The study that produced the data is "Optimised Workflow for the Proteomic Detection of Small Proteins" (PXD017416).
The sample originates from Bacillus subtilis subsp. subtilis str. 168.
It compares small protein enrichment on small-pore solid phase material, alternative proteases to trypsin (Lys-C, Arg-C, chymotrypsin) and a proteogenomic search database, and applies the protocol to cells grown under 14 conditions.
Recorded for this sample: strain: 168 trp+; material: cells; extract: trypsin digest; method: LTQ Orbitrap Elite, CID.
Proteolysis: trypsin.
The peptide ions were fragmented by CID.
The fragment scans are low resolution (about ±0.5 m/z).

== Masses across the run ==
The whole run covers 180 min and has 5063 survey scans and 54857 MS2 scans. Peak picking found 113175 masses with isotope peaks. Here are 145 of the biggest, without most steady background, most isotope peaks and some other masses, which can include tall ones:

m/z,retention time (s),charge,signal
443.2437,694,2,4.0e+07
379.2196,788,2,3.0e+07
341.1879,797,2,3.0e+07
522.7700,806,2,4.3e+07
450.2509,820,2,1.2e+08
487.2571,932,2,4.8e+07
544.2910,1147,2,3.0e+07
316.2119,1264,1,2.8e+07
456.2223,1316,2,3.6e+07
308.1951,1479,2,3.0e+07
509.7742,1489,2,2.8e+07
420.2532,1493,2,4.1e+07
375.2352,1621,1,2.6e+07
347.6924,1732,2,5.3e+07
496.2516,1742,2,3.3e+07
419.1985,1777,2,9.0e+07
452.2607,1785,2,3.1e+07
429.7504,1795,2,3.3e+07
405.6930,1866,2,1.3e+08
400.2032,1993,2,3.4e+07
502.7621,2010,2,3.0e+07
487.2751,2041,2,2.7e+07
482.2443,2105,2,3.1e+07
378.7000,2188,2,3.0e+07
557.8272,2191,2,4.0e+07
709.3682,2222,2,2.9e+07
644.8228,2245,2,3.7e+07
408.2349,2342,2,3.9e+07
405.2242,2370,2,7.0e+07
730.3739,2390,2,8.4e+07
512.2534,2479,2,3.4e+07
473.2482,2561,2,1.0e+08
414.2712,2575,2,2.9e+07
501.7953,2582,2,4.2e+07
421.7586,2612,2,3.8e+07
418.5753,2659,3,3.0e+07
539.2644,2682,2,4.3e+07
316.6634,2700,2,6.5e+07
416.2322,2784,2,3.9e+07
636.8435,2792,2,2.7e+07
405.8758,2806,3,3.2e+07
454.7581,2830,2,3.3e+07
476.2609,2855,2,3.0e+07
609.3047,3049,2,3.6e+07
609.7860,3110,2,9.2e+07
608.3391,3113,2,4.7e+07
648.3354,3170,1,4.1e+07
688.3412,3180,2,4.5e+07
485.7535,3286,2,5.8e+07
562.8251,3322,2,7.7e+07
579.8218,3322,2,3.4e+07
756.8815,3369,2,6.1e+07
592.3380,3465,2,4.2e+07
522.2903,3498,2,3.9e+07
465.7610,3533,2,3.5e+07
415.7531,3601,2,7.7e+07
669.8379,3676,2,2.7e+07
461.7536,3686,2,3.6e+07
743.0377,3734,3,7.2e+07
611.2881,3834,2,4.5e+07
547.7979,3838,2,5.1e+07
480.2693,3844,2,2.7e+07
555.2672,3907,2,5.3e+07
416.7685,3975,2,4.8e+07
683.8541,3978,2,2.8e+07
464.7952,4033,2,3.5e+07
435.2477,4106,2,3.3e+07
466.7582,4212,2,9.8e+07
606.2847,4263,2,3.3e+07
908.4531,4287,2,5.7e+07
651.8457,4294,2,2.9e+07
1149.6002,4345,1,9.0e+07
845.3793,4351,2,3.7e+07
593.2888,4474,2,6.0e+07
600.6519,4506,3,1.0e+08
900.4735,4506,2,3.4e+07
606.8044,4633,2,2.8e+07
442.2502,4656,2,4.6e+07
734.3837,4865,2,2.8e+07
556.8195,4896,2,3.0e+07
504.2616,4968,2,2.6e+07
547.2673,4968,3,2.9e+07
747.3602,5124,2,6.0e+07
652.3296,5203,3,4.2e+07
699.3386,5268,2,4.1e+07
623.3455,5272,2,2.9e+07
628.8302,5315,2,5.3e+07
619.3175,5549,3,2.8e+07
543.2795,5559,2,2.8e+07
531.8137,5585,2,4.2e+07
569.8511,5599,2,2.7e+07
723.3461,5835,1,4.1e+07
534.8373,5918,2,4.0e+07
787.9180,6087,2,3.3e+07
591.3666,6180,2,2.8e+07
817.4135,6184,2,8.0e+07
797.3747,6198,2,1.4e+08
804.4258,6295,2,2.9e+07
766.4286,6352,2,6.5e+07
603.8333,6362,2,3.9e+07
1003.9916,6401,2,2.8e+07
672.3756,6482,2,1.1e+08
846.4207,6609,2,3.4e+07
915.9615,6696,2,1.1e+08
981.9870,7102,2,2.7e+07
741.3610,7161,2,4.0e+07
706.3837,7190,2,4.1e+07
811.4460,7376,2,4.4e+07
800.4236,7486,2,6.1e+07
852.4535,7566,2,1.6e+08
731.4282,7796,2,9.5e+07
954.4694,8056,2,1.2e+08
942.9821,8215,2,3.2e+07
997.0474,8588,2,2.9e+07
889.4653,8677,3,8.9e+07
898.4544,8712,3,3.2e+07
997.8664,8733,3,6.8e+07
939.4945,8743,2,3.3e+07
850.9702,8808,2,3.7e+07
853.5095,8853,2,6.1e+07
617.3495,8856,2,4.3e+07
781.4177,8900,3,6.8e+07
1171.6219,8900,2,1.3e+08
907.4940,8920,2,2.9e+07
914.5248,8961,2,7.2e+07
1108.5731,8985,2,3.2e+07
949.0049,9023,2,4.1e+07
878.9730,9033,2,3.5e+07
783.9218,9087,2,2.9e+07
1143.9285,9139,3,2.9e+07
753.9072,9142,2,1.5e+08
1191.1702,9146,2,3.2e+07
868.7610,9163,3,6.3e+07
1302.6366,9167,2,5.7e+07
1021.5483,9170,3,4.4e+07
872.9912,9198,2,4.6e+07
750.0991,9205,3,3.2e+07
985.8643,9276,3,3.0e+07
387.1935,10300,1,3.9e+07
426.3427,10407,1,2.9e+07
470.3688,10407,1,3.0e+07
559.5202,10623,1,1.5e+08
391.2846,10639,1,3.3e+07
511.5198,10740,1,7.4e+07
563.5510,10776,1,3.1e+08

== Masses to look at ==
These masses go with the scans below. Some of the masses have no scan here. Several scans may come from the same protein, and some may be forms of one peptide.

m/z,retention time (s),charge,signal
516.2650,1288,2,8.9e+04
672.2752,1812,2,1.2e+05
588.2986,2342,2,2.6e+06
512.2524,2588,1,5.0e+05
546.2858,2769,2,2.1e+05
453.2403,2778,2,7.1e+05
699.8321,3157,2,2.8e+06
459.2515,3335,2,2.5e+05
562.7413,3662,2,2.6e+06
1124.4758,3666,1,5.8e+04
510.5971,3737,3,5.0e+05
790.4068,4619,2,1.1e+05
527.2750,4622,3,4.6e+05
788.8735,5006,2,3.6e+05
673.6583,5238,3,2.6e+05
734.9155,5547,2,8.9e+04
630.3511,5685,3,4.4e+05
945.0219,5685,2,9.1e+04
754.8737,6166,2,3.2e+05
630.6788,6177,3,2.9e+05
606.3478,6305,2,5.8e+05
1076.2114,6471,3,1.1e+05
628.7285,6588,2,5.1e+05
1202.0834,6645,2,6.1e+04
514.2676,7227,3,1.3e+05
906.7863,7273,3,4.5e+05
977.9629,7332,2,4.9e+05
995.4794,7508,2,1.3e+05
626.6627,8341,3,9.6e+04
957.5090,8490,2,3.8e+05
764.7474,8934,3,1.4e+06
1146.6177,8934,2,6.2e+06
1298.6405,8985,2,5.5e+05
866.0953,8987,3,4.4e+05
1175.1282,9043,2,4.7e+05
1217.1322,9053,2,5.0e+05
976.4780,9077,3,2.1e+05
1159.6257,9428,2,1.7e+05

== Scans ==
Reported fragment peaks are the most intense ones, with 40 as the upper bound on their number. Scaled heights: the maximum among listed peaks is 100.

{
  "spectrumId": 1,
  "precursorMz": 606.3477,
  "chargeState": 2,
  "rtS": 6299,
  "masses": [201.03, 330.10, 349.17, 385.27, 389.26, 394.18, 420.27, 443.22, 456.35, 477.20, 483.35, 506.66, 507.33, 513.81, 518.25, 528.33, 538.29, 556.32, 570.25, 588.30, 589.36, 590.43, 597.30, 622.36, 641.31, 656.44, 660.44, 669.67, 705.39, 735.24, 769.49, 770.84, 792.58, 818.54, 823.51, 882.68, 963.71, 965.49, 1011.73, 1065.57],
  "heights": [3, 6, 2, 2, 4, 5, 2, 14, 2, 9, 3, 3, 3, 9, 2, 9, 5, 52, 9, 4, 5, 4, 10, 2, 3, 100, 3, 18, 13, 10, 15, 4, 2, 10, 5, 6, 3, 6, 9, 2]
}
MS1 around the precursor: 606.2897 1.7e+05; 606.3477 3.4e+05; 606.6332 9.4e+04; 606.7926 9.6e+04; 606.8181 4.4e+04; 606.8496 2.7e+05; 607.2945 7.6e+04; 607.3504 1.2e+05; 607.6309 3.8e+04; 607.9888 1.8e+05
Match: AEELIPGIELK
How sure: 99%
Protein: Type II restriction enzyme BsuMI component YdiR (ydiR, O35025)
Labelled peaks: {"389.26": "y_3+", "656.44": "y_6+", "769.49": "y_7+", "385.27": "y_7++", "882.68": "y_8+", "1011.73": "y_9+", "201.03": "b_2+", "330.10": "b_3+", "443.22": "b_4+", "556.32": "b_5+", "823.51": "b_8+", "1065.57": "b_10+", "538.29": "b_5-H2O+", "528.33": "a_5+", "597.30": "p-H2O++"}

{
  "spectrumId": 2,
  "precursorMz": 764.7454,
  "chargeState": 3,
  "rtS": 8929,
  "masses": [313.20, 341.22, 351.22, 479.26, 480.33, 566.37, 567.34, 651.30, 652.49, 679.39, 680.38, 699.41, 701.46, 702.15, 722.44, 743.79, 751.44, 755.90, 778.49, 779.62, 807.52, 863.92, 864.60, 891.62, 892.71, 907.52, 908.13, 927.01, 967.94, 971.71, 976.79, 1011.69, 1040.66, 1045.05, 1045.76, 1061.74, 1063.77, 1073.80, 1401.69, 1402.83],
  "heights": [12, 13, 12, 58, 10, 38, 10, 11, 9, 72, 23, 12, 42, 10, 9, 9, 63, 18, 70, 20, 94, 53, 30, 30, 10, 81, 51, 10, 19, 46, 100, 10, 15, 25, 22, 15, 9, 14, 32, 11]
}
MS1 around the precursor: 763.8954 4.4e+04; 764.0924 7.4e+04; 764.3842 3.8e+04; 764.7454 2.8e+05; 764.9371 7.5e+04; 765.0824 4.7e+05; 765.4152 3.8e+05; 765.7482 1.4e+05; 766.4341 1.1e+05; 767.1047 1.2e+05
Match: LAGVPELAPYFNEIVISGAFGK
How sure: 99%
Protein: Phosphoserine phosphatase (serB, P94512)
Labelled peaks: {"351.22": "y_3+", "479.26": "y_5+", "566.37": "y_6+", "679.39": "y_7+", "778.49": "y_8+", "891.62": "y_9+", "976.79": "y_18++", "341.22": "b_4+", "751.44": "b_8+", "1011.69": "b_10+", "1401.69": "b_13+", "701.46": "b_13++", "907.52": "b_17++", "971.71": "b_19++", "1045.05": "b_20++", "1073.80": "b_21++", "927.01": "b_18-H2O++", "313.20": "a_4+", "863.92": "b_16++ or y_16++", "480.33": "y_5+ iso1", "779.62": "y_8+ iso1", "892.71": "y_9+ iso1", "1402.83": "b_13+ iso1"}

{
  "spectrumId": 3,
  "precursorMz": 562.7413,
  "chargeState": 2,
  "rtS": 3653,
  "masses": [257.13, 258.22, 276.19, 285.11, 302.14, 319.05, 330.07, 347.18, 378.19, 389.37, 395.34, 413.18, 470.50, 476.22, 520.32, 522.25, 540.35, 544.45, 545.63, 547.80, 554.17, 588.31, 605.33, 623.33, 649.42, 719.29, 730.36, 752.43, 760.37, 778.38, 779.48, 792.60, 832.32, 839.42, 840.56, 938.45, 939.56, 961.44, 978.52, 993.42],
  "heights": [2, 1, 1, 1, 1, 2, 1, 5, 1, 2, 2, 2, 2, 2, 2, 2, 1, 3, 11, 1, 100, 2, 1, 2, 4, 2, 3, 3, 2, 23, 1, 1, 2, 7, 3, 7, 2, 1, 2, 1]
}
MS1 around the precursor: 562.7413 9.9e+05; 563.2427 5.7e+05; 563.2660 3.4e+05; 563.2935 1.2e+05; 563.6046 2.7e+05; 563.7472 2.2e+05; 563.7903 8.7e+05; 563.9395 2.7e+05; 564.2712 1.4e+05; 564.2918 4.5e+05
Match: WC(cam)EEMLEK
How sure: 99%
Protein: 1,4-dihydroxy-2-naphthoyl-CoA synthase (menB, P23966)
Labelled peaks: {"276.19": "y_2+", "389.37": "y_3+", "520.32": "y_4+", "649.42": "y_5+", "778.38": "y_6+", "938.45": "y_7+", "347.18": "b_2+", "719.29": "b_5-NH3+", "319.05": "a_2+", "554.17": "p-H2O++", "779.48": "y_6+ iso1", "939.56": "y_7+ iso1"}

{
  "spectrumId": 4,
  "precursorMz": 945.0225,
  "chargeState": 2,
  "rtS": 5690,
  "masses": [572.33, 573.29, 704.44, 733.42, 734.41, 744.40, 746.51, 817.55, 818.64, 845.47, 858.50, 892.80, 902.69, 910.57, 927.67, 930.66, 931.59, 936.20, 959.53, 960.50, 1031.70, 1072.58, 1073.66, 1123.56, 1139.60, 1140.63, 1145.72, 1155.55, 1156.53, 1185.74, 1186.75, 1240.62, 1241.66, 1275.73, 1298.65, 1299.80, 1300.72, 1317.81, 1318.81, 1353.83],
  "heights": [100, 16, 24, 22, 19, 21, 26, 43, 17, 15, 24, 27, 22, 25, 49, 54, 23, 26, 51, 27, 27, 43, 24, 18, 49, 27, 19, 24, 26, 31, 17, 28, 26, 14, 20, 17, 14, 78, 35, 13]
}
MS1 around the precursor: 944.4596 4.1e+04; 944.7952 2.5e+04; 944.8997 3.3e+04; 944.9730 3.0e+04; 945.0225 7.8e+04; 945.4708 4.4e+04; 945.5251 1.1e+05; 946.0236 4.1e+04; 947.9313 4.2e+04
Match: GKYELLLLTNGDPSLQK
How sure: 90%
Protein: Phosphoserine phosphatase (serB, P94512)
Labelled peaks: {"572.33": "y_5+", "744.40": "y_7+", "858.50": "y_8+", "959.53": "y_9+", "1072.58": "y_10+", "1185.74": "y_11+", "1298.65": "y_12+", "704.44": "b_6+", "817.55": "b_7+", "930.66": "b_8+", "1031.70": "b_9+", "1145.72": "b_10+", "1317.81": "b_12+", "936.20": "p-H2O++", "818.64": "b_7+ iso1", "931.59": "b_8+ iso1", "960.50": "y_9+ iso1", "1073.66": "y_10+ iso1", "1186.75": "y_11+ iso1", "1318.81": "b_12+ iso1"}

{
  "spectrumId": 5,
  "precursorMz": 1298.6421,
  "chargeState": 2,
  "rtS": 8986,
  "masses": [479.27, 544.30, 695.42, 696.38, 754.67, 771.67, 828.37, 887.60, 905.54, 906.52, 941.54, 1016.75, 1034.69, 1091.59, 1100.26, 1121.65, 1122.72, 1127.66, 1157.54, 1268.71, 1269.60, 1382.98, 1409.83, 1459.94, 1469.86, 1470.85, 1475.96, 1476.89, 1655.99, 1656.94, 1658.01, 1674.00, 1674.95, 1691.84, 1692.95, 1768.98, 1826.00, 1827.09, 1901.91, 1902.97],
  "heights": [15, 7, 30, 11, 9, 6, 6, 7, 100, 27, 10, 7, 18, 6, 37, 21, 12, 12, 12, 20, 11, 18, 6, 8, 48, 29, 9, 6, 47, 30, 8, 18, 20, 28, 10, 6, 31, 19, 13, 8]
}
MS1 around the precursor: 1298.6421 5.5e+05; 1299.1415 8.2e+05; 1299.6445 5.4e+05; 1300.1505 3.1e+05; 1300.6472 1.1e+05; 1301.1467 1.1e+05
Match: IGINPFEGLWSNFSEPISEGFQK
How sure: 99%
Protein: Phosphoserine phosphatase (serB, P94512)
Labelled peaks: {"479.27": "y_4+", "695.42": "y_6+", "905.54": "y_8+", "1034.69": "y_9+", "1121.65": "y_10+", "1268.71": "y_11+", "1382.98": "y_12+", "1469.86": "y_13+", "1655.99": "y_14+", "1768.98": "y_15+", "1826.00": "y_16+", "1100.26": "y_19++", "1157.54": "y_20++", "771.67": "b_7+", "828.37": "b_8+", "941.54": "b_9+", "1127.66": "b_10+", "1475.96": "b_13+", "1691.84": "b_15+", "1901.91": "b_17+", "887.60": "y_8-H2O+", "1016.75": "y_9-H2O+", "754.67": "b_7-NH3+", "1674.00": "b_15-H2O+", "696.38": "y_6+ iso1", "906.52": "y_8+ iso1", "1122.72": "y_10+ iso1", "1269.60": "y_11+ iso1", "1470.85": "y_13+ iso1", "1476.89": "b_13+ iso1", "1656.94": "y_14+ iso1", "1692.95": "b_15+ iso1", "1827.09": "y_16+ iso1", "1902.97": "b_17+ iso1"}

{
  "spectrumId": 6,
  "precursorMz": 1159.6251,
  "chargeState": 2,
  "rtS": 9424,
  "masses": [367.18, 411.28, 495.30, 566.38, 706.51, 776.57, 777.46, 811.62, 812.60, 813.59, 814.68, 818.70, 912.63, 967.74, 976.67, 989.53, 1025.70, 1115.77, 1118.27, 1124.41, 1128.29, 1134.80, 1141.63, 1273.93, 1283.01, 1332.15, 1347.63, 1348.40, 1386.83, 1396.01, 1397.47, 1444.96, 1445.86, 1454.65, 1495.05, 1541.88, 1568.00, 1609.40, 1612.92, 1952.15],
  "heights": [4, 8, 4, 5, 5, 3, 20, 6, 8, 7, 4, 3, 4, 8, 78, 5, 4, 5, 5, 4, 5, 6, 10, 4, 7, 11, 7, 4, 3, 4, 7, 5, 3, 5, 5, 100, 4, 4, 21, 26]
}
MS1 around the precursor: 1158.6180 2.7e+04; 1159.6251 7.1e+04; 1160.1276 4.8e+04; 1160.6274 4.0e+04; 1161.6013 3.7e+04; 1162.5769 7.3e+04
Match: (+26)-LAGVPELAPYFNEIVISGAFGK
How sure: 35%
Protein: Phosphoserine phosphatase (serB, P94512), if the peptide is right
Labelled peaks: {"566.38": "y_6+", "1134.80": "y_11+", "1444.96": "y_13+", "1541.88": "y_14+", "1612.92": "y_15+", "1952.15": "y_18+", "976.67": "y_18++", "367.18": "b_4+", "706.51": "b_7+", "777.46": "b_8+", "967.74": "y_18-H2O++", "1445.86": "y_13+ iso1"}

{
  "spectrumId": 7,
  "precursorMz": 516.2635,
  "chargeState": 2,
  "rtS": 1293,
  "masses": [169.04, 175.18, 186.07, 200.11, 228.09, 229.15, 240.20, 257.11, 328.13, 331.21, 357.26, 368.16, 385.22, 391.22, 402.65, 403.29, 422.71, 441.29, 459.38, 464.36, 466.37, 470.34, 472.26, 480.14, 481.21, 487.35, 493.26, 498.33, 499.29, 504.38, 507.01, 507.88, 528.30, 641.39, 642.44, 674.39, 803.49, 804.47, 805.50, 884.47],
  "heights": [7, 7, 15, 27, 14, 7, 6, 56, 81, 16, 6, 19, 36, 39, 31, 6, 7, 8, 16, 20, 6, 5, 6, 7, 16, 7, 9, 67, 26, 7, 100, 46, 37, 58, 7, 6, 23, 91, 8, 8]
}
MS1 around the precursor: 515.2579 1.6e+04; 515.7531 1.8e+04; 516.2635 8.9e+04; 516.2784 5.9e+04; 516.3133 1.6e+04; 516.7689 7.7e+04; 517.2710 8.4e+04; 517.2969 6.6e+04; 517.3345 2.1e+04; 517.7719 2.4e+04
Match: NLYLSHER
How sure: 90%
Protein: Penicillin-binding protein 4 (pbpD, P40750)
Labelled peaks: {"175.18": "y_1+", "441.29": "y_3+", "528.30": "y_4+", "641.39": "y_5+", "804.47": "y_6+", "402.65": "y_6++", "459.38": "y_7++", "228.09": "b_2+", "391.22": "b_3+", "504.38": "b_4+", "487.35": "b_4-NH3+", "200.11": "a_2+", "507.01": "p-H2O++", "642.44": "y_5+ iso1", "805.50": "y_6+ iso1"}

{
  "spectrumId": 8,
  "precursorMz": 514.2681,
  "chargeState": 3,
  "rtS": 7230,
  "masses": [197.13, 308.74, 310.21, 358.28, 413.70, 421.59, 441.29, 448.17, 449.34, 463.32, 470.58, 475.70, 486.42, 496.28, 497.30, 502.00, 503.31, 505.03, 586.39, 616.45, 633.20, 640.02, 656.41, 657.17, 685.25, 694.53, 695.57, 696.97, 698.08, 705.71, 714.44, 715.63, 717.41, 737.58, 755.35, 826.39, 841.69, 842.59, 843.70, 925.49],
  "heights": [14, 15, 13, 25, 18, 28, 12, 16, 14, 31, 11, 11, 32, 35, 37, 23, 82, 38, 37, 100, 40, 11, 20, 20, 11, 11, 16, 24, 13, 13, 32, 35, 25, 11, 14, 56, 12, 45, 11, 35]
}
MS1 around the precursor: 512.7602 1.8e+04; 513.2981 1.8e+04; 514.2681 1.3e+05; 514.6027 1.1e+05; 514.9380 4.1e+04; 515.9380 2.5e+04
Match: VYDETFAVLDQLK
How sure: 90%
Protein: Phosphoserine phosphatase (serB, P94512)
Labelled peaks: {"503.31": "y_4+", "616.45": "y_5+", "308.74": "y_5++", "715.63": "y_6+", "358.28": "y_6++", "640.02": "y_11++", "755.35": "b_6+", "826.39": "b_7+", "413.70": "b_7++", "925.49": "b_8+", "463.32": "b_8++"}

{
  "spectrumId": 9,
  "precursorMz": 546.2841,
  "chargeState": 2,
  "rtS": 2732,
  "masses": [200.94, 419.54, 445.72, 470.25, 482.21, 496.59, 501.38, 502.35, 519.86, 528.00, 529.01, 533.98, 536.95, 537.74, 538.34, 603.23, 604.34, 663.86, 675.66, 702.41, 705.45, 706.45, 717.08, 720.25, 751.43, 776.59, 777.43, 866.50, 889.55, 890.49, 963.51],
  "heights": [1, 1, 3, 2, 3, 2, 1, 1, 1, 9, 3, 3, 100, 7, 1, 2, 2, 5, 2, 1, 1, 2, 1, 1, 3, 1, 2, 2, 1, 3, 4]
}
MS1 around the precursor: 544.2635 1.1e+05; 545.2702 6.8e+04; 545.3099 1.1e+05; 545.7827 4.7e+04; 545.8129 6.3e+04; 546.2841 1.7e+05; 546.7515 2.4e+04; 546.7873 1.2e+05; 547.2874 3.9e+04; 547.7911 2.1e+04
Match: KPDFGQFPR
How sure: 95%
Protein: 1,4-dihydroxy-2-naphthoyl-CoA synthase (menB, P23966)
Labelled peaks: {"751.43": "y_6+", "866.50": "y_7+", "963.51": "y_8+", "482.21": "y_8++", "536.95": "p-H2O++"}

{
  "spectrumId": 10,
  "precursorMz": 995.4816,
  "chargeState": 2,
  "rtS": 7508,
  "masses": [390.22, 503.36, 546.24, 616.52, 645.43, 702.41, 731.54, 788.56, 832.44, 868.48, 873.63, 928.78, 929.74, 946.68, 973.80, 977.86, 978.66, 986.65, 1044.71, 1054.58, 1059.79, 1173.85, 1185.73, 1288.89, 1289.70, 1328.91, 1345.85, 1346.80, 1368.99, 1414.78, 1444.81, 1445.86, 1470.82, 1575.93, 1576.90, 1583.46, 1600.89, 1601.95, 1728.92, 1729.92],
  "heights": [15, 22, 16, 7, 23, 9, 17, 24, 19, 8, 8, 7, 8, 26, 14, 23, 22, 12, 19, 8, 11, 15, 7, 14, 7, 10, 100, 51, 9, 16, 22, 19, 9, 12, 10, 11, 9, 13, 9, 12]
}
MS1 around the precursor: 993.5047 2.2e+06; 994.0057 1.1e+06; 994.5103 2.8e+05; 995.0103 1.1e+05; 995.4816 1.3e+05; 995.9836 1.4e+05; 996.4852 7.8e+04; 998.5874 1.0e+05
Match: DDAIMVGDNLNTDILGASR
How sure: 99%
Protein: Phosphoserine phosphatase (serB, P94512)
Labelled peaks: {"390.22": "y_4+", "503.36": "y_5+", "616.52": "y_6+", "731.54": "y_7+", "832.44": "y_8+", "946.68": "y_9+", "1059.79": "y_10+", "1173.85": "y_11+", "1288.89": "y_12+", "1345.85": "y_13+", "1444.81": "y_14+", "1575.93": "y_15+", "788.56": "y_15++", "546.24": "b_5+", "645.43": "b_6+", "702.41": "b_7+", "1044.71": "b_10+", "1600.89": "b_15+", "1728.92": "b_17+", "928.78": "y_9-H2O+", "1328.91": "y_13-NH3+", "1470.82": "b_14-NH3+", "986.65": "p-H2O++", "1289.70": "y_12+ iso1", "1346.80": "y_13+ iso1", "1445.86": "y_14+ iso1", "1576.90": "y_15+ iso1", "1729.92": "b_17+ iso1"}

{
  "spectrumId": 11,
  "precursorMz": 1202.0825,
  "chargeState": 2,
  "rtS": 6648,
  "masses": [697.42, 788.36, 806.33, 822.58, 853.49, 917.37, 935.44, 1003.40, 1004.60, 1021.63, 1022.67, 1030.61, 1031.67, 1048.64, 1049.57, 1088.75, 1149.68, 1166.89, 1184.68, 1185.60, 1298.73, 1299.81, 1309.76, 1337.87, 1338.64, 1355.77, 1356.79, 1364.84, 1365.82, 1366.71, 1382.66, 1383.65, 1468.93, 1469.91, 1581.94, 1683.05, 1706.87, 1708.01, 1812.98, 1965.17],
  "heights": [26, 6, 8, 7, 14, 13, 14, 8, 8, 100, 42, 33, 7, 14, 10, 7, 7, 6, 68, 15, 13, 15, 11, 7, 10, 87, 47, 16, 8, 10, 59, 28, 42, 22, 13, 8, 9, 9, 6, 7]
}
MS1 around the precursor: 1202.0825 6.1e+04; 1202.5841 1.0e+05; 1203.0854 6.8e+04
Match: LEDAYETLLGNYPAGVSSTSTSK
How sure: 90%
Protein: Type II restriction enzyme BsuMI component YdiR (ydiR, O35025)
Labelled peaks: {"697.42": "y_7+", "853.49": "y_9+", "1021.63": "y_11+", "1184.68": "y_12+", "1298.73": "y_13+", "1355.77": "y_14+", "1468.93": "y_15+", "1581.94": "y_16+", "1683.05": "y_17+", "822.58": "b_7+", "935.44": "b_8+", "1048.64": "b_9+", "1382.66": "b_12+", "1706.87": "b_16+", "1004.60": "y_11-NH3+", "1337.87": "y_14-H2O+", "1338.64": "y_14-NH3+", "1030.61": "b_9-H2O+", "1088.75": "b_10-NH3+", "1364.84": "b_12-H2O+", "1965.17": "b_19-NH3+", "1022.67": "y_11+ iso1", "1031.67": "b_9-H2O+ iso1", "1049.57": "b_9+ iso1", "1185.60": "y_12+ iso1", "1356.79": "y_14+ iso1", "1365.82": "b_12-H2O+ iso1", "1383.65": "b_12+ iso1", "1469.91": "y_15+ iso1", "1708.01": "b_16+ iso1"}

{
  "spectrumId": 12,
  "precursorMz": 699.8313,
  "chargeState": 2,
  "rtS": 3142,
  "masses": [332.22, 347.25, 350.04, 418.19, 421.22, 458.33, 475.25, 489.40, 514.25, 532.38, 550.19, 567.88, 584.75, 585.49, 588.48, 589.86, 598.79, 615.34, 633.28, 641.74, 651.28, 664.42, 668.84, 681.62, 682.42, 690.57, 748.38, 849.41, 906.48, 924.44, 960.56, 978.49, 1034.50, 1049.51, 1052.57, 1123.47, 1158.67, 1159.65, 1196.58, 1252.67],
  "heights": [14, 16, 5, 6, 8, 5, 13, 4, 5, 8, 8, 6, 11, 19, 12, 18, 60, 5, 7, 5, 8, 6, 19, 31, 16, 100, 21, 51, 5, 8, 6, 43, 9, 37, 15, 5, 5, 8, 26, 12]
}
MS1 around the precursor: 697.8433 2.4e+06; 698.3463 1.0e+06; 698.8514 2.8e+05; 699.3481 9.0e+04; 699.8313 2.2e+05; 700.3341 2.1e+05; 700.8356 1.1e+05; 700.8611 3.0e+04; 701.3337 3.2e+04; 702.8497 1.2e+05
Match: TTFAETC(cam)LQAEK
How sure: 99%
Protein: Phosphoserine phosphatase (serB, P94512)
Labelled peaks: {"347.25": "y_3+", "475.25": "y_4+", "588.48": "y_5+", "748.38": "y_6+", "849.41": "y_7+", "978.49": "y_8+", "1049.51": "y_9+", "1196.58": "y_10+", "598.79": "y_10++", "350.04": "b_3+", "421.22": "b_4+", "550.19": "b_5+", "651.28": "b_6+", "924.44": "b_8+", "1052.57": "b_9+", "1123.47": "b_10+", "1252.67": "b_11+", "458.33": "y_4-NH3+", "960.56": "y_8-H2O+", "589.86": "y_10-H2O++", "332.22": "b_3-H2O+", "532.38": "b_5-H2O+", "633.28": "b_6-H2O+", "906.48": "b_8-H2O+", "1034.50": "b_9-H2O+", "690.57": "p-H2O++"}

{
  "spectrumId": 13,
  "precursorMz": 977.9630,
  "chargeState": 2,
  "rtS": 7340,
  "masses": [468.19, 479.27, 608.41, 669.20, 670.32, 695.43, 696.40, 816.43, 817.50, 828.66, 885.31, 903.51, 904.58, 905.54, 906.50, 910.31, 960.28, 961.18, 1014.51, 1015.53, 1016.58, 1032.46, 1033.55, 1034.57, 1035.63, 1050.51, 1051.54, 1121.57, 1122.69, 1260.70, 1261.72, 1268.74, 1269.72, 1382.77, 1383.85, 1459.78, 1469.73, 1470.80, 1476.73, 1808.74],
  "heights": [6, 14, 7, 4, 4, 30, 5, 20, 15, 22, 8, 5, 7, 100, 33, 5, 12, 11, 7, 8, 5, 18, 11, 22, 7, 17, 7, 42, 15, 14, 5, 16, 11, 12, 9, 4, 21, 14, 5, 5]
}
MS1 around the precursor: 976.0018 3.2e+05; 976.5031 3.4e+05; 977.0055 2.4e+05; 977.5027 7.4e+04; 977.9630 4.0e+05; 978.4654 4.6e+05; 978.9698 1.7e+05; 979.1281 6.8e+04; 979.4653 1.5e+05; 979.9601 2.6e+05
Compared with scan 5, this peptide measures about 641.36 Da lighter. Recurring here: that scan's y_4+, y_6+, y_8+, y_9+, y_10+, y_11+, y_12+ and y_13+. Shifted by that mass: scan 5's b_15+ to 1050.51 (b_9+ here), b_17+ to 1260.70 (b_11+ here).
Match: EGLWSNFSEPISEGFQK
How sure: 99%
Protein: Phosphoserine phosphatase (serB, P94512)
Labelled peaks: {"479.27": "y_4+", "608.41": "y_5+", "695.43": "y_6+", "905.54": "y_8+", "1034.57": "y_9+", "1121.57": "y_10+", "1268.74": "y_11+", "1382.77": "y_12+", "1469.73": "y_13+", "828.66": "y_14++", "885.31": "y_15++", "1050.51": "b_9+", "1260.70": "b_11+", "1476.73": "b_13+", "1808.74": "b_16+", "468.19": "b_4-H2O+", "816.43": "b_7-H2O+", "903.51": "b_8-H2O+", "1032.46": "b_9-H2O+", "1459.78": "b_13-NH3+", "696.40": "y_6+ iso1", "906.50": "y_8+ iso1", "1033.55": "b_9-H2O+ iso1", "1035.63": "y_9+ iso1", "1051.54": "b_9+ iso1", "1122.69": "y_10+ iso1", "1261.72": "b_11+ iso1", "1269.72": "y_11+ iso1", "1383.85": "y_12+ iso1", "1470.80": "y_13+ iso1"}

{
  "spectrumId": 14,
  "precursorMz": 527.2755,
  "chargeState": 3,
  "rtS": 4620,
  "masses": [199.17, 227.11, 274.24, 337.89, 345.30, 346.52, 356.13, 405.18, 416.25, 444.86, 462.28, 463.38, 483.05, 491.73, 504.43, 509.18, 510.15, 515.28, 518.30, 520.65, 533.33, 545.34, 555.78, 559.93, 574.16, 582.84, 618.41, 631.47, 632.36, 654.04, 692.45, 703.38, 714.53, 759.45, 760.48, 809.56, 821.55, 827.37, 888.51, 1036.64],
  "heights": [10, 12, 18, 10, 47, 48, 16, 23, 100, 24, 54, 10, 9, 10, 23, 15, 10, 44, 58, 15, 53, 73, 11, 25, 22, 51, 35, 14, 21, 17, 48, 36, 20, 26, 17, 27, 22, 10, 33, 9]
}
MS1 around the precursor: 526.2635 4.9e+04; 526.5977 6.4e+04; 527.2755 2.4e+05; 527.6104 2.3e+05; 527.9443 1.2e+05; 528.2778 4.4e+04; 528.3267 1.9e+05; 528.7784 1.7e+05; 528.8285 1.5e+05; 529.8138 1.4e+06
Match: KYGLAPEEFEAAVR
How sure: 99%
Protein: Phosphoserine phosphatase (serB, P94512)
Labelled peaks: {"274.24": "y_2+", "345.30": "y_3+", "416.25": "y_4+", "545.34": "y_5+", "692.45": "y_6+", "821.55": "y_7+", "559.93": "y_10++", "462.28": "b_4+", "533.33": "b_5+", "759.45": "b_7+", "888.51": "b_8+", "444.86": "b_8++", "518.30": "b_9++", "582.84": "b_10++", "618.41": "b_11++", "654.04": "b_12++", "703.38": "b_13++", "515.28": "b_5-H2O+ or y_9-H2O++", "463.38": "b_4+ iso1"}

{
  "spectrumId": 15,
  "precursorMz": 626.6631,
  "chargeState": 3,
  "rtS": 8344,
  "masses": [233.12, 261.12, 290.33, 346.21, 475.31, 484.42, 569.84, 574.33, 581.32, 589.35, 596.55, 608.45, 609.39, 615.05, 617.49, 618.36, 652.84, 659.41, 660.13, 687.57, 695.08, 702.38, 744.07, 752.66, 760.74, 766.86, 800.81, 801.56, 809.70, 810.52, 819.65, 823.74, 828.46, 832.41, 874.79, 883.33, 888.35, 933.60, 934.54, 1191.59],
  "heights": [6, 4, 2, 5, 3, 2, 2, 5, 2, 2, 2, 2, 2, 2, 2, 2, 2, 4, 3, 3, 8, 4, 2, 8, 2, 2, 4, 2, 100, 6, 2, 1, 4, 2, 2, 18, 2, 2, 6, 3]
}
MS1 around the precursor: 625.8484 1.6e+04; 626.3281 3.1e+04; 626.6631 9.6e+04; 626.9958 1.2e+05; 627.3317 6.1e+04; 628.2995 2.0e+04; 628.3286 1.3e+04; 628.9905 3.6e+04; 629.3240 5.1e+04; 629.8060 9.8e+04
Match: LFNDASEDLLYLISHK
How sure: 90%
Protein: Tryptophan prenyltransferase ComQ (comQ, P33690)
Labelled peaks: {"659.41": "y_11++", "695.08": "y_12++", "752.66": "y_13++", "809.70": "y_14++", "883.33": "y_15++", "261.12": "b_2+", "233.12": "a_2+"}

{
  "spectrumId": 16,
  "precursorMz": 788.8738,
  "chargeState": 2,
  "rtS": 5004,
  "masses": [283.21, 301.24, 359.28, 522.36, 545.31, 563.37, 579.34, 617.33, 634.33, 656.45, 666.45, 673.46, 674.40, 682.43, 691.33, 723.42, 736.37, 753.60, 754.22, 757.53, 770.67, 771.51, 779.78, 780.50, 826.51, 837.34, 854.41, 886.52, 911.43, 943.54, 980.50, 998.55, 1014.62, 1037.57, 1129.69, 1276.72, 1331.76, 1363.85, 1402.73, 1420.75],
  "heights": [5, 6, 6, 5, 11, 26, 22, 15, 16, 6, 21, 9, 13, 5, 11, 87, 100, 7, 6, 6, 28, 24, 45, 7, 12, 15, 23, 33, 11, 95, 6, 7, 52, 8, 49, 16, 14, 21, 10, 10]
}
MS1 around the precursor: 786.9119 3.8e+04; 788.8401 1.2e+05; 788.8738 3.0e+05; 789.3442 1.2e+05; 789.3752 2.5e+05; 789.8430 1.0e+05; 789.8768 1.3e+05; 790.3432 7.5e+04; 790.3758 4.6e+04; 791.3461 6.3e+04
Match: (cam)-VGSFDAGYGSGYLAR
How sure: 85%
Protein: 1,4-dihydroxy-2-naphthoyl-CoA synthase (menB, P23966)
Labelled peaks: {"359.28": "y_3+", "522.36": "y_4+", "579.34": "y_5+", "666.45": "y_6+", "723.42": "y_7+", "886.52": "y_8+", "943.54": "y_9+", "1014.62": "y_10+", "1129.69": "y_11+", "1276.72": "y_12+", "1363.85": "y_13+", "682.43": "y_13++", "1420.75": "y_14+", "301.24": "b_3+", "563.37": "b_5+", "634.33": "b_6+", "691.33": "b_7+", "854.41": "b_8+", "911.43": "b_9+", "998.55": "b_10+", "1331.76": "b_13+", "1402.73": "b_14+", "283.21": "b_3-H2O+", "545.31": "b_5-H2O+", "617.33": "b_6-NH3+", "980.50": "b_10-H2O+", "1037.57": "b_11-H2O+", "826.51": "a_8+", "673.46": "b_7-H2O+ or y_13-H2O++", "779.78": "p-H2O++"}

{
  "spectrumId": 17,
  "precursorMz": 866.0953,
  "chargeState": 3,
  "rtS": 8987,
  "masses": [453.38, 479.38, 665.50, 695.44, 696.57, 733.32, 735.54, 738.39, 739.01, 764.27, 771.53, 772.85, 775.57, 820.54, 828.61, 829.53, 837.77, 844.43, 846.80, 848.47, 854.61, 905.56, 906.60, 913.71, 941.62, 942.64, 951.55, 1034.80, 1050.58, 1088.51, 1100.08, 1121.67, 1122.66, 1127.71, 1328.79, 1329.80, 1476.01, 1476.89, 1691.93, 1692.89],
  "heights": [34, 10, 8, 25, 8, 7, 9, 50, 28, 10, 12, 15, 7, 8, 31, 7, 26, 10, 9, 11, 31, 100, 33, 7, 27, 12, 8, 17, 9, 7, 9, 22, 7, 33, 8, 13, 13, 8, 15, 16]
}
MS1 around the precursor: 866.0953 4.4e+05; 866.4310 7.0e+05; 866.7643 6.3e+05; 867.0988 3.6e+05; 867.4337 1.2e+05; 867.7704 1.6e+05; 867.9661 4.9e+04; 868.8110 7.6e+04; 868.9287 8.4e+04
The same neutral mass as scan 5, in a different charge state and at about the same time. The peaks in common include that scan's b_10+, b_15+, y_4+, y_6+, y_8+, y_9+, y_10+ and y_19++.
Match: IGINPFEGLWSNFSEPISEGFQK
How sure: 99%
Protein: Phosphoserine phosphatase (serB, P94512)
Labelled peaks: {"479.38": "y_4+", "695.44": "y_6+", "905.56": "y_8+", "453.38": "y_8++", "1034.80": "y_9+", "1121.67": "y_10+", "735.54": "y_13++", "1100.08": "y_19++", "771.53": "b_7+", "941.62": "b_9+", "1127.71": "b_10+", "1328.79": "b_12+", "738.39": "b_13++", "1691.93": "b_15+", "846.80": "b_15++", "951.55": "b_17++", "1088.51": "b_20++", "837.77": "b_15-H2O++", "1050.58": "b_19-H2O++", "828.61": "y_14++ or b_8+", "696.57": "y_6+ iso1", "906.60": "y_8+ iso1", "942.64": "b_9+ iso1", "1122.66": "y_10+ iso1", "1692.89": "b_15+ iso1"}

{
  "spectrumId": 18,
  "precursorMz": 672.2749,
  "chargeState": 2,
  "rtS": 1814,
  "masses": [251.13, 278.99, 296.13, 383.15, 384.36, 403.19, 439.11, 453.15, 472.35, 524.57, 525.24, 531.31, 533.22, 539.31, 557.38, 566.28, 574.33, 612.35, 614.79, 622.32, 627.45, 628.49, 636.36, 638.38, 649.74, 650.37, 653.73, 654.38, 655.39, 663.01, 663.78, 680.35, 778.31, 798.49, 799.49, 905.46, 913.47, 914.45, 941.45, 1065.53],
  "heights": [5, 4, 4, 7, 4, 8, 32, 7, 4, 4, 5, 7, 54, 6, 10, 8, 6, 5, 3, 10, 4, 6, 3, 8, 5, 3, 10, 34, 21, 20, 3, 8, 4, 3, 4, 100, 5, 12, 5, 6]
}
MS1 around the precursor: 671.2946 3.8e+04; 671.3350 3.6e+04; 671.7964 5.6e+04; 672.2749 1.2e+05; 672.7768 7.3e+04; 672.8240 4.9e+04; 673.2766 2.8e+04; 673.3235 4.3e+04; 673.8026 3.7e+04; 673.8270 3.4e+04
Match: DYC(cam)PQNYNNR
How sure: 99%
Protein: Penicillin-binding protein 4 (pbpD, P40750)
Labelled peaks: {"403.19": "y_3+", "566.28": "y_4+", "680.35": "y_5+", "905.46": "y_7+", "1065.53": "y_8+", "533.22": "y_8++", "614.79": "y_9++", "278.99": "b_2+", "439.11": "b_3+", "778.31": "b_6+", "941.45": "b_7+", "251.13": "a_2+", "636.36": "a_5+", "913.47": "a_7+", "663.01": "p-H2O++"}

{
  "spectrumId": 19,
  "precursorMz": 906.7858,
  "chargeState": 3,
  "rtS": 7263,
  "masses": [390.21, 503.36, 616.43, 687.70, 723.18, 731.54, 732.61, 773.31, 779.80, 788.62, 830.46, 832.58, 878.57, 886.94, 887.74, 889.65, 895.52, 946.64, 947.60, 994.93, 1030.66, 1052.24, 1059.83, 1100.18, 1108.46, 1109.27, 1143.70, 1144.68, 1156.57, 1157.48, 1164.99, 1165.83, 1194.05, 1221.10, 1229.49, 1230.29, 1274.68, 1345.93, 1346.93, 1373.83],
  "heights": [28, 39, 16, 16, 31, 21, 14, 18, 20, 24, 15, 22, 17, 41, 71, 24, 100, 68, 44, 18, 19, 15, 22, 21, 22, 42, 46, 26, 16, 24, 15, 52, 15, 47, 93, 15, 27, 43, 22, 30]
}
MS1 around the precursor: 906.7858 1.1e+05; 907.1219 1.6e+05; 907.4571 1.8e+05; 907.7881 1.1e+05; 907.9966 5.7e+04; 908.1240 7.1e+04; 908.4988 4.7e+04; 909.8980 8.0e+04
Compared with scan 10, this peptide measures about 728.39 Da heavier. Recurring here: scan 10's y_4+, y_5+, y_6+, y_7+, y_8+, y_9+, y_13+ and y_15++. Moved by the same mass: scan 10's b_5+ to 1274.68 (b_11+ here), b_6+ to 1373.83 (b_12+ here).
Match: LMNIEKDDAIMVGDNLNTDILGASR
How sure: 99%
Protein: Phosphoserine phosphatase (serB, P94512)
Labelled peaks: {"390.21": "y_4+", "503.36": "y_5+", "616.43": "y_6+", "731.54": "y_7+", "832.58": "y_8+", "946.64": "y_9+", "1345.93": "y_13+", "723.18": "y_14++", "788.62": "y_15++", "1030.66": "b_9+", "1143.70": "b_10+", "1274.68": "b_11+", "1373.83": "b_12+", "687.70": "b_12++", "773.31": "b_14++", "830.46": "b_15++", "886.94": "b_16++", "994.93": "b_18++", "1052.24": "b_19++", "1108.46": "b_20++", "1194.05": "b_22++", "1229.49": "b_23++", "1059.83": "y_20++ or y_10+", "947.60": "y_9+ iso1", "1144.68": "b_10+ iso1", "1346.93": "y_13+ iso1"}

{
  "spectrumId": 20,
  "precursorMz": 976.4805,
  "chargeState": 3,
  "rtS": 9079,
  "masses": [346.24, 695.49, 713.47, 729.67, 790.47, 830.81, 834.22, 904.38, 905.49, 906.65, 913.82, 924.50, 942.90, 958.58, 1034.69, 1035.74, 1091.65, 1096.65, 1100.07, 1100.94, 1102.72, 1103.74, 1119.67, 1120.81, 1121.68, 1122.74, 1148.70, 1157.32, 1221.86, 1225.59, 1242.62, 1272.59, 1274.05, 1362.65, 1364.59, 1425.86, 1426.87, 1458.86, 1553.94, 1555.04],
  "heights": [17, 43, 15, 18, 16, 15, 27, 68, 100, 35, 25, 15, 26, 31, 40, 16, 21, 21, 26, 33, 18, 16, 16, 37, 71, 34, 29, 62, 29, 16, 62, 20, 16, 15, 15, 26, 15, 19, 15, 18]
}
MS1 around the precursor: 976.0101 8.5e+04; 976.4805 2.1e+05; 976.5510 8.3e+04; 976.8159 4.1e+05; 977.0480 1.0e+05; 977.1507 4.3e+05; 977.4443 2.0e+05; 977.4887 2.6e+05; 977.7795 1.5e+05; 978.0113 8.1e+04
Relative to scan 5, the neutral mass is about 331.15 Da heavier. The peaks in common include that scan's y_6+, y_8+, y_9+, y_10+, y_19++ and y_20++. Moved by the same mass: that scan's b_7+ to 1102.72 (b_10+ here), b_10+ to 1458.86 (b_13+ here).
Match: TVMIGINPFEGLWSNFSEPISEGFQK
How sure: 90%
Protein: Phosphoserine phosphatase (serB, P94512)
Labelled peaks: {"695.49": "y_6+", "905.49": "y_8+", "1034.69": "y_9+", "1121.68": "y_10+", "913.82": "y_16++", "1100.07": "y_19++", "1157.32": "y_20++", "1364.59": "y_24++", "1102.72": "b_10+", "1458.86": "b_13+", "830.81": "b_15++", "904.38": "b_16++", "790.47": "y_7-H2O+", "906.65": "y_8+ iso1", "1035.74": "y_9+ iso1", "1103.74": "b_10+ iso1", "1122.74": "y_10+ iso1"}

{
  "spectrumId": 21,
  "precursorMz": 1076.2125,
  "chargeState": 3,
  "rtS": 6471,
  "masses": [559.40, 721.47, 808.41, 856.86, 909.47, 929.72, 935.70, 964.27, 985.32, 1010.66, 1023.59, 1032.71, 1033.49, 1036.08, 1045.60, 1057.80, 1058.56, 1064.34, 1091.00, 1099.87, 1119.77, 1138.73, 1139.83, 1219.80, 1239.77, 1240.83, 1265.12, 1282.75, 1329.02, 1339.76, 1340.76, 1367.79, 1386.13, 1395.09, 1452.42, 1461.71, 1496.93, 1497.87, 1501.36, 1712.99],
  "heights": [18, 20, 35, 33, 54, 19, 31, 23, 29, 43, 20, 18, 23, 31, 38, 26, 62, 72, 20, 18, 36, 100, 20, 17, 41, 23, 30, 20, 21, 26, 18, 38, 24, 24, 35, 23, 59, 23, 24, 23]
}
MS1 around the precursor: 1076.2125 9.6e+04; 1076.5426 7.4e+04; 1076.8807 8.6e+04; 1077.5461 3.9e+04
Match: QPGSSIKPLLDYGPYIEQTGATTSSTIDASK picked at isotope +1
How sure: 85%
Protein: Penicillin-binding protein 4 (pbpD, P40750)
Labelled peaks: {"721.47": "y_7+", "808.41": "y_8+", "909.47": "y_9+", "1010.66": "y_10+", "1138.73": "y_12+", "1239.77": "y_13+", "1367.79": "y_14+", "935.70": "y_18++", "964.27": "y_19++", "1045.60": "y_20++", "1265.12": "y_24++", "1329.02": "y_25++", "1033.49": "y_30+++", "1461.71": "b_28++", "1119.77": "b_11-NH3+", "1282.75": "b_12-NH3+", "1339.76": "b_13-NH3+", "1712.99": "b_16-NH3+", "985.32": "b_18-H2O++", "1064.34": "b_20-H2O++", "1099.87": "b_21-H2O++", "1395.09": "b_27-H2O++", "1452.42": "b_28-H2O++", "1496.93": "b_29++ or y_15+", "1139.83": "y_12+ iso1", "1240.83": "y_13+ iso1", "1340.76": "b_13-NH3+ iso1"}

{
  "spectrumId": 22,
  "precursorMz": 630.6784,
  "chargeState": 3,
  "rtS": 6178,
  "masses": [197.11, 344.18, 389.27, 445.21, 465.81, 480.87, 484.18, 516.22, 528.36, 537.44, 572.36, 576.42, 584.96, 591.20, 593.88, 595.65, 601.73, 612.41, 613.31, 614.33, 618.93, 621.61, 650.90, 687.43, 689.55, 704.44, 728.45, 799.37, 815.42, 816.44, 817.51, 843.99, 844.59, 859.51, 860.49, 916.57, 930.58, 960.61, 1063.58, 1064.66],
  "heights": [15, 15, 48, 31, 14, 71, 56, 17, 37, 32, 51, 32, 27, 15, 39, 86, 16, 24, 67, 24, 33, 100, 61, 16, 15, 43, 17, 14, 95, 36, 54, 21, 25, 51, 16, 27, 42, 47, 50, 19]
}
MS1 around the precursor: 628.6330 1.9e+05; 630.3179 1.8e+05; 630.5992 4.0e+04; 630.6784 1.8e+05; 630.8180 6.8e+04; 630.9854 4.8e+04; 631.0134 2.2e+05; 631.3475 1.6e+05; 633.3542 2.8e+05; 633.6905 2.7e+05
Against scan 4, this peptide measures about 0.98 Da heavier. Shared peaks include that scan's b_6+, b_7+, b_8+ and y_5+.
Match: GKYELLLLTN(deam)GDPSLQK
How sure: 90%
Protein: Phosphoserine phosphatase (serB, P94512)
Labelled peaks: {"572.36": "y_5+", "687.43": "y_6+", "344.18": "y_6++", "859.51": "y_8+", "960.61": "y_9+", "480.87": "y_9++", "537.44": "y_10++", "593.88": "y_11++", "591.20": "b_5+", "704.44": "b_6+", "817.51": "b_7+", "930.58": "b_8+", "465.81": "b_8++", "516.22": "b_9++", "584.96": "y_11-H2O++", "843.99": "y_15-H2O++", "799.37": "b_15-H2O++ or b_7-H2O+", "860.49": "y_8+ iso1"}

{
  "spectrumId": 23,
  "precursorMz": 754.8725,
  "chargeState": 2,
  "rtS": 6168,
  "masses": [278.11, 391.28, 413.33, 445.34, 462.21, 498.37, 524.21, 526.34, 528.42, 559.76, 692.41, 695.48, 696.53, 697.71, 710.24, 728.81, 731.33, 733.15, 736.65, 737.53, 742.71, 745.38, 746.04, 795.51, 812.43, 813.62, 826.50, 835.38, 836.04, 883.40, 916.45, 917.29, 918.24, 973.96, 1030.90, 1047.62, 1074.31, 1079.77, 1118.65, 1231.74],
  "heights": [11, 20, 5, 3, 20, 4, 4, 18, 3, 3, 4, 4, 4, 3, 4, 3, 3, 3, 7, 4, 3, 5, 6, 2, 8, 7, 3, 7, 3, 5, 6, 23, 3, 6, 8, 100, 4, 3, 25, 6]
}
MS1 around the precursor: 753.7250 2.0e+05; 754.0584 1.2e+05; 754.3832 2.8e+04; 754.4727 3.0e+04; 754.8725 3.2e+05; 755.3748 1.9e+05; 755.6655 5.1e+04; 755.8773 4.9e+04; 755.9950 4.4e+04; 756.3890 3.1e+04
Match: (cam)-YGLAPEEFEAAVR
How sure: 35%
Protein: Phosphoserine phosphatase (serB, P94512), if the peptide is right
Labelled peaks: {"692.41": "y_6+", "1047.62": "y_9+", "1118.65": "y_10+", "559.76": "y_10++", "1231.74": "y_11+", "278.11": "b_2+", "391.28": "b_3+", "462.21": "b_4+", "528.42": "y_5-NH3+", "746.04": "p-H2O++"}

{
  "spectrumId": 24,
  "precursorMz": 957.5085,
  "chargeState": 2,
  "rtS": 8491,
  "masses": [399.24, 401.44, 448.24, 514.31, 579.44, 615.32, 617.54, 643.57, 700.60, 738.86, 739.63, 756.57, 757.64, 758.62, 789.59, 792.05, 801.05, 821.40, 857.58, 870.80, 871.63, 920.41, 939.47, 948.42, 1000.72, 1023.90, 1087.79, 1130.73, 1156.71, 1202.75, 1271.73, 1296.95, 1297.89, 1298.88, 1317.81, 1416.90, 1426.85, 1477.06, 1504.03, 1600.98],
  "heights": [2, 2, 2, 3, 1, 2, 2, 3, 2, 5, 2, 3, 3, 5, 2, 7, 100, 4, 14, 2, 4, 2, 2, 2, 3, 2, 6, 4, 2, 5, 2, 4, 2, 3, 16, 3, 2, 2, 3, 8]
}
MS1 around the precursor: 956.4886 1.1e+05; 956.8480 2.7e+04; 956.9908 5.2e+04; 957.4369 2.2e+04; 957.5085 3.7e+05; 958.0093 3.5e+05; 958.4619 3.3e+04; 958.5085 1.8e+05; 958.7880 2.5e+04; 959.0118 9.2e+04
Match: ISIPSVDDSELDELIIR
How sure: 99%
Protein: Type II restriction enzyme BsuMI component YdiR (ydiR, O35025)
Labelled peaks: {"401.44": "y_3+", "643.57": "y_5+", "758.62": "y_6+", "871.63": "y_7+", "1000.72": "y_8+", "1087.79": "y_9+", "1202.75": "y_10+", "1317.81": "y_11+", "1416.90": "y_12+", "1504.03": "y_13+", "1600.98": "y_14+", "801.05": "y_14++", "857.58": "y_15++", "1156.71": "b_11+", "1271.73": "b_12+", "792.05": "y_14-H2O++"}

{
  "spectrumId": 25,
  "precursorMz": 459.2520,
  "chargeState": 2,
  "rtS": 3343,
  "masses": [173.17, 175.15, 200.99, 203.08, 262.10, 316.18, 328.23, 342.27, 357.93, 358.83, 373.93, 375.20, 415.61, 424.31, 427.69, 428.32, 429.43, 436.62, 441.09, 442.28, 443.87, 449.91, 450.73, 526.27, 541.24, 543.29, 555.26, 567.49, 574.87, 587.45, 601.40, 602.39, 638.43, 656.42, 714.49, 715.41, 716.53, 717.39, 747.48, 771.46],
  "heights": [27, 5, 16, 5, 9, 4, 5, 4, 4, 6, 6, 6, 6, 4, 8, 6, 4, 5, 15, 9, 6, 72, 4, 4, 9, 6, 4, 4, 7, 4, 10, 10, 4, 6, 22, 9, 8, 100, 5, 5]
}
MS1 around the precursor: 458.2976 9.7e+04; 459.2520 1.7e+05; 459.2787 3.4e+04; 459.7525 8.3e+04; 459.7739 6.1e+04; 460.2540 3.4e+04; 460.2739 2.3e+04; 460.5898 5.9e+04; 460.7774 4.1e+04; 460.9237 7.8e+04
Match: SLDQVLDK
How sure: 99%
Protein: Penicillin-binding protein 4 (pbpD, P40750)
Labelled peaks: {"262.10": "y_2+", "375.20": "y_3+", "602.39": "y_5+", "717.39": "y_6+", "200.99": "b_2+", "316.18": "b_3+", "543.29": "b_5+", "656.42": "b_6+", "771.46": "b_7+", "526.27": "b_5-NH3+", "638.43": "b_6-H2O+", "173.17": "a_2+", "449.91": "p-H2O++"}

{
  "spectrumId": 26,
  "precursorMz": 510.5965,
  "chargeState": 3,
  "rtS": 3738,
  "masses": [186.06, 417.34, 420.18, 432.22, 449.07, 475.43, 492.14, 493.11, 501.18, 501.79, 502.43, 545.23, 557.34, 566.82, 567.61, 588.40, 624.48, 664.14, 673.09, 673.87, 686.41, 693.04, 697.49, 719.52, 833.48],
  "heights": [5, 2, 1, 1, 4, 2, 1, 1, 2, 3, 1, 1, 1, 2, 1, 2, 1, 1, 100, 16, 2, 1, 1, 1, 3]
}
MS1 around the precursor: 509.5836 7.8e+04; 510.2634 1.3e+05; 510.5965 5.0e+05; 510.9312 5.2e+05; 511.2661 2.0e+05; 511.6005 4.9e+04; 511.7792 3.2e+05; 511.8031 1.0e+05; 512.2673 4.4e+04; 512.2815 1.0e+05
Match: GKPDVSIFEHC(cam)LK
How sure: 99%
Protein: Phosphoserine phosphatase (serB, P94512)
Labelled peaks: {"833.48": "y_6+", "417.34": "y_6++", "673.09": "y_11++", "449.07": "y_11+++", "186.06": "b_2+", "697.49": "b_7+"}

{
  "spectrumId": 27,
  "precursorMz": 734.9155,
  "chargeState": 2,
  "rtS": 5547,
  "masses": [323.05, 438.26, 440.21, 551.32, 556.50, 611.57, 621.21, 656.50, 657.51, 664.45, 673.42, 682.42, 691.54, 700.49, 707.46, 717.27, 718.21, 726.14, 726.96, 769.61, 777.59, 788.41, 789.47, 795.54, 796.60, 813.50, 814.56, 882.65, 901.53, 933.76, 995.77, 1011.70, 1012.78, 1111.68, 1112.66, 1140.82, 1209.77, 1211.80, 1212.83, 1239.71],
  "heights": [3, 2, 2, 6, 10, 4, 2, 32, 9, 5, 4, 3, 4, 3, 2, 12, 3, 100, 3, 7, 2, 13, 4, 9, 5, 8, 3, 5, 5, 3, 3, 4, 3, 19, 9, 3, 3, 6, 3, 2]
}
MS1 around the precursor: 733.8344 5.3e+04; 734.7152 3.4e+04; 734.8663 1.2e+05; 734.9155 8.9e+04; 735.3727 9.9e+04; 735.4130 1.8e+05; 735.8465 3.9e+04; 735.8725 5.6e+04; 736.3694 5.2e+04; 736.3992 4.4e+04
Relative to scan 1, the neutral mass is about 257.14 Da heavier. The peaks in common include scan 1's y_6+, y_7+, y_8+ and y_9+. Moved by the same mass: that scan's b_4+ to 700.49 (b_6+ here), b_5+ to 813.50 (b_7+ here).
Match: EKAEELIPGIELK
How sure: 99%
Protein: Type II restriction enzyme BsuMI component YdiR (ydiR, O35025)
Labelled peaks: {"656.50": "y_6+", "769.61": "y_7+", "882.65": "y_8+", "1011.70": "y_9+", "1140.82": "y_10+", "1211.80": "y_11+", "700.49": "b_6+", "813.50": "b_7+", "1209.77": "b_11+", "440.21": "b_4-H2O+", "682.42": "b_6-H2O+", "795.54": "b_7-H2O+", "726.14": "p-H2O++", "657.51": "y_6+ iso1", "814.56": "b_7+ iso1", "1012.78": "y_9+ iso1", "1212.83": "y_11+ iso1"}

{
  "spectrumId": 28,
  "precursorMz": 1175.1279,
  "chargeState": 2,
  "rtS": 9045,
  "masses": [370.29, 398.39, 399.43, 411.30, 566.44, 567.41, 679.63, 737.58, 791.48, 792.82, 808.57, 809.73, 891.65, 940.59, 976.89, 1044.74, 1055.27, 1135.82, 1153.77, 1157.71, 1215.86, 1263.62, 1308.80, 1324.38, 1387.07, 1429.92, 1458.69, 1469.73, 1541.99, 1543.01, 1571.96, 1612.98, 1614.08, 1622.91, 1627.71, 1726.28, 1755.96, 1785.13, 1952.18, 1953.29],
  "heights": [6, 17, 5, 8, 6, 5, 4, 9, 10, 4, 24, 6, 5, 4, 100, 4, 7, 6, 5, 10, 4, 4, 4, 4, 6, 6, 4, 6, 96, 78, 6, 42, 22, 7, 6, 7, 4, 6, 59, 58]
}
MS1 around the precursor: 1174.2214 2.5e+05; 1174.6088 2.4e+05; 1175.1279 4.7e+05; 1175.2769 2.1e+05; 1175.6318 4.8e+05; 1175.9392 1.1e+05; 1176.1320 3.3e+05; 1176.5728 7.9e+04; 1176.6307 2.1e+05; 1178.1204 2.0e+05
Match: (cam)-LAGVPELAPYFNEIVISGAFGK
How sure: 35%
Protein: Phosphoserine phosphatase (serB, P94512), if the peptide is right
Labelled peaks: {"566.44": "y_6+", "679.63": "y_7+", "891.65": "y_9+", "1541.99": "y_14+", "1612.98": "y_15+", "1952.18": "y_18+", "976.89": "y_18++", "398.39": "b_4+", "737.58": "b_7+", "808.57": "b_8+", "1215.86": "b_11+", "1571.96": "b_14+", "791.48": "b_8-NH3+", "370.29": "a_4+", "399.43": "b_4+ iso1", "809.73": "b_8+ iso1", "1543.01": "y_14+ iso1", "1614.08": "y_15+ iso1", "1953.29": "y_18+ iso1"}

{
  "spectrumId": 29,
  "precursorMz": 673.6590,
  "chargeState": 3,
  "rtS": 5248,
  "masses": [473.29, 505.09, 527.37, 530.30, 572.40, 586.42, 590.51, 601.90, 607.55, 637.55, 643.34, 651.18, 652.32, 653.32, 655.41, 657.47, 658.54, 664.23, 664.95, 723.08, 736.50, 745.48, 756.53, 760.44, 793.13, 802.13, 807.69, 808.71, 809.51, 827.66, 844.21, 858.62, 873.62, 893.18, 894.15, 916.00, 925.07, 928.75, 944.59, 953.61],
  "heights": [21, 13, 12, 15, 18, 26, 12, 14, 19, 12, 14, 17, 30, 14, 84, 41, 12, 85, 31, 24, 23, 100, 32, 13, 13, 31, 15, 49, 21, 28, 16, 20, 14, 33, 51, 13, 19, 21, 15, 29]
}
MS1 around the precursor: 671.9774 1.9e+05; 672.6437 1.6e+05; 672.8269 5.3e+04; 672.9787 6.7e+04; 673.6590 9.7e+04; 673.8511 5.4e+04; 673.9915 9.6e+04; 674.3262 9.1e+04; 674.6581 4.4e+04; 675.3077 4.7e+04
Match: IGDMIWTASHTN(deam)GSSAITR
How sure: 70%
Protein: Type II restriction enzyme BsuMI component YdiR (ydiR, O35025), if the peptide is right
Labelled peaks: {"601.90": "y_12++", "652.32": "y_13++", "745.48": "y_14++", "802.13": "y_15++", "925.07": "y_17++", "953.61": "y_18++", "530.30": "b_5+", "607.55": "b_11++", "664.95": "b_12++"}

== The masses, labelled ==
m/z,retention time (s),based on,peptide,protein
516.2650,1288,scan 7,NLYLSHER,pbpD
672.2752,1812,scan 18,DYC(cam)PQNYNNR,pbpD
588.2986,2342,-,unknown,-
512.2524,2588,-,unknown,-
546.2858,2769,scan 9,KPDFGQFPR,menB
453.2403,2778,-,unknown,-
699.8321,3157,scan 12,TTFAETC(cam)LQAEK,serB
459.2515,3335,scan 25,SLDQVLDK,pbpD
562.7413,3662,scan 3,WC(cam)EEMLEK,menB
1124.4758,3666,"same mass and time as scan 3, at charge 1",WC(cam)EEMLEK,menB
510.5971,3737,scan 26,GKPDVSIFEHC(cam)LK,serB
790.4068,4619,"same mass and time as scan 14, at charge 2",KYGLAPEEFEAAVR,serB
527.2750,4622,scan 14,KYGLAPEEFEAAVR,serB
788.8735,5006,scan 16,(cam)-VGSFDAGYGSGYLAR,menB
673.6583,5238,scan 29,IGDMIWTASHTN(deam)GSSAITR (uncertain),"ydiR, if the peptide is right"
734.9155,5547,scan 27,EKAEELIPGIELK,ydiR
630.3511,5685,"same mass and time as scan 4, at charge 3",GKYELLLLTNGDPSLQK,serB
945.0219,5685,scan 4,GKYELLLLTNGDPSLQK,serB
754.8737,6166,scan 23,(cam)-YGLAPEEFEAAVR (only a guess),"serB, if the peptide is right"
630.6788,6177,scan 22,GKYELLLLTN(deam)GDPSLQK,serB
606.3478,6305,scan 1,AEELIPGIELK,ydiR
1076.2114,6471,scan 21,QPGSSIKPLLDYGPYIEQTGATTSSTIDASK picked at isotope +1,pbpD
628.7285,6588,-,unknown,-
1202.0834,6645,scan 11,LEDAYETLLGNYPAGVSSTSTSK,ydiR
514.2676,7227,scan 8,VYDETFAVLDQLK,serB
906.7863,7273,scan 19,LMNIEKDDAIMVGDNLNTDILGASR,serB
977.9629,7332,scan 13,EGLWSNFSEPISEGFQK,serB
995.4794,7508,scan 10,DDAIMVGDNLNTDILGASR,serB
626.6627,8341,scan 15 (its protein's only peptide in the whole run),LFNDASEDLLYLISHK,comQ (rests on one peptide)
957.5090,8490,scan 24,ISIPSVDDSELDELIIR,ydiR
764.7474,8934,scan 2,LAGVPELAPYFNEIVISGAFGK,serB
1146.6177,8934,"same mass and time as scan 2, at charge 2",LAGVPELAPYFNEIVISGAFGK,serB
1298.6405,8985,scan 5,IGINPFEGLWSNFSEPISEGFQK,serB
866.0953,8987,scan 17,IGINPFEGLWSNFSEPISEGFQK,serB
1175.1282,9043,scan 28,(cam)-LAGVPELAPYFNEIVISGAFGK (only a guess),"serB, if the peptide is right"
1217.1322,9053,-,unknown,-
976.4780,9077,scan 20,TVMIGINPFEGLWSNFSEPISEGFQK,serB
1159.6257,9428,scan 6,(+26)-LAGVPELAPYFNEIVISGAFGK (only a guess),"serB, if the peptide is right"

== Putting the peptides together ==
- Scans 1, 11, 24 and 27: 4 peptides of Type II restriction enzyme BsuMI component YdiR (ydiR, O35025). These scans cover residues 7-29, 81-97 and 150-162 of its 313 residues. Scan 29 may belong here too.
- Scans 2, 4, 5, 8, 10, 12, 13, 14, 17, 19, 20, 22 and 26: 11 peptides of Phosphoserine phosphatase (serB, P94512). These scans cover residues 21-46, 62-87, 132-161 and 164-223 of its 260 residues. Scans 6, 23 and 28 may belong here too.
- Scans 3, 9 and 16: 3 peptides of 1,4-dihydroxy-2-naphthoyl-CoA synthase (menB, P23966). These scans cover residues 145-159, 203-210 and 261-269 of its 271 residues.
- Scans 7, 18, 21 and 25: 4 peptides of Penicillin-binding protein 4 (pbpD, P40750). These scans cover residues 36-43, 138-145, 385-415 and 420-429 of its 624 residues.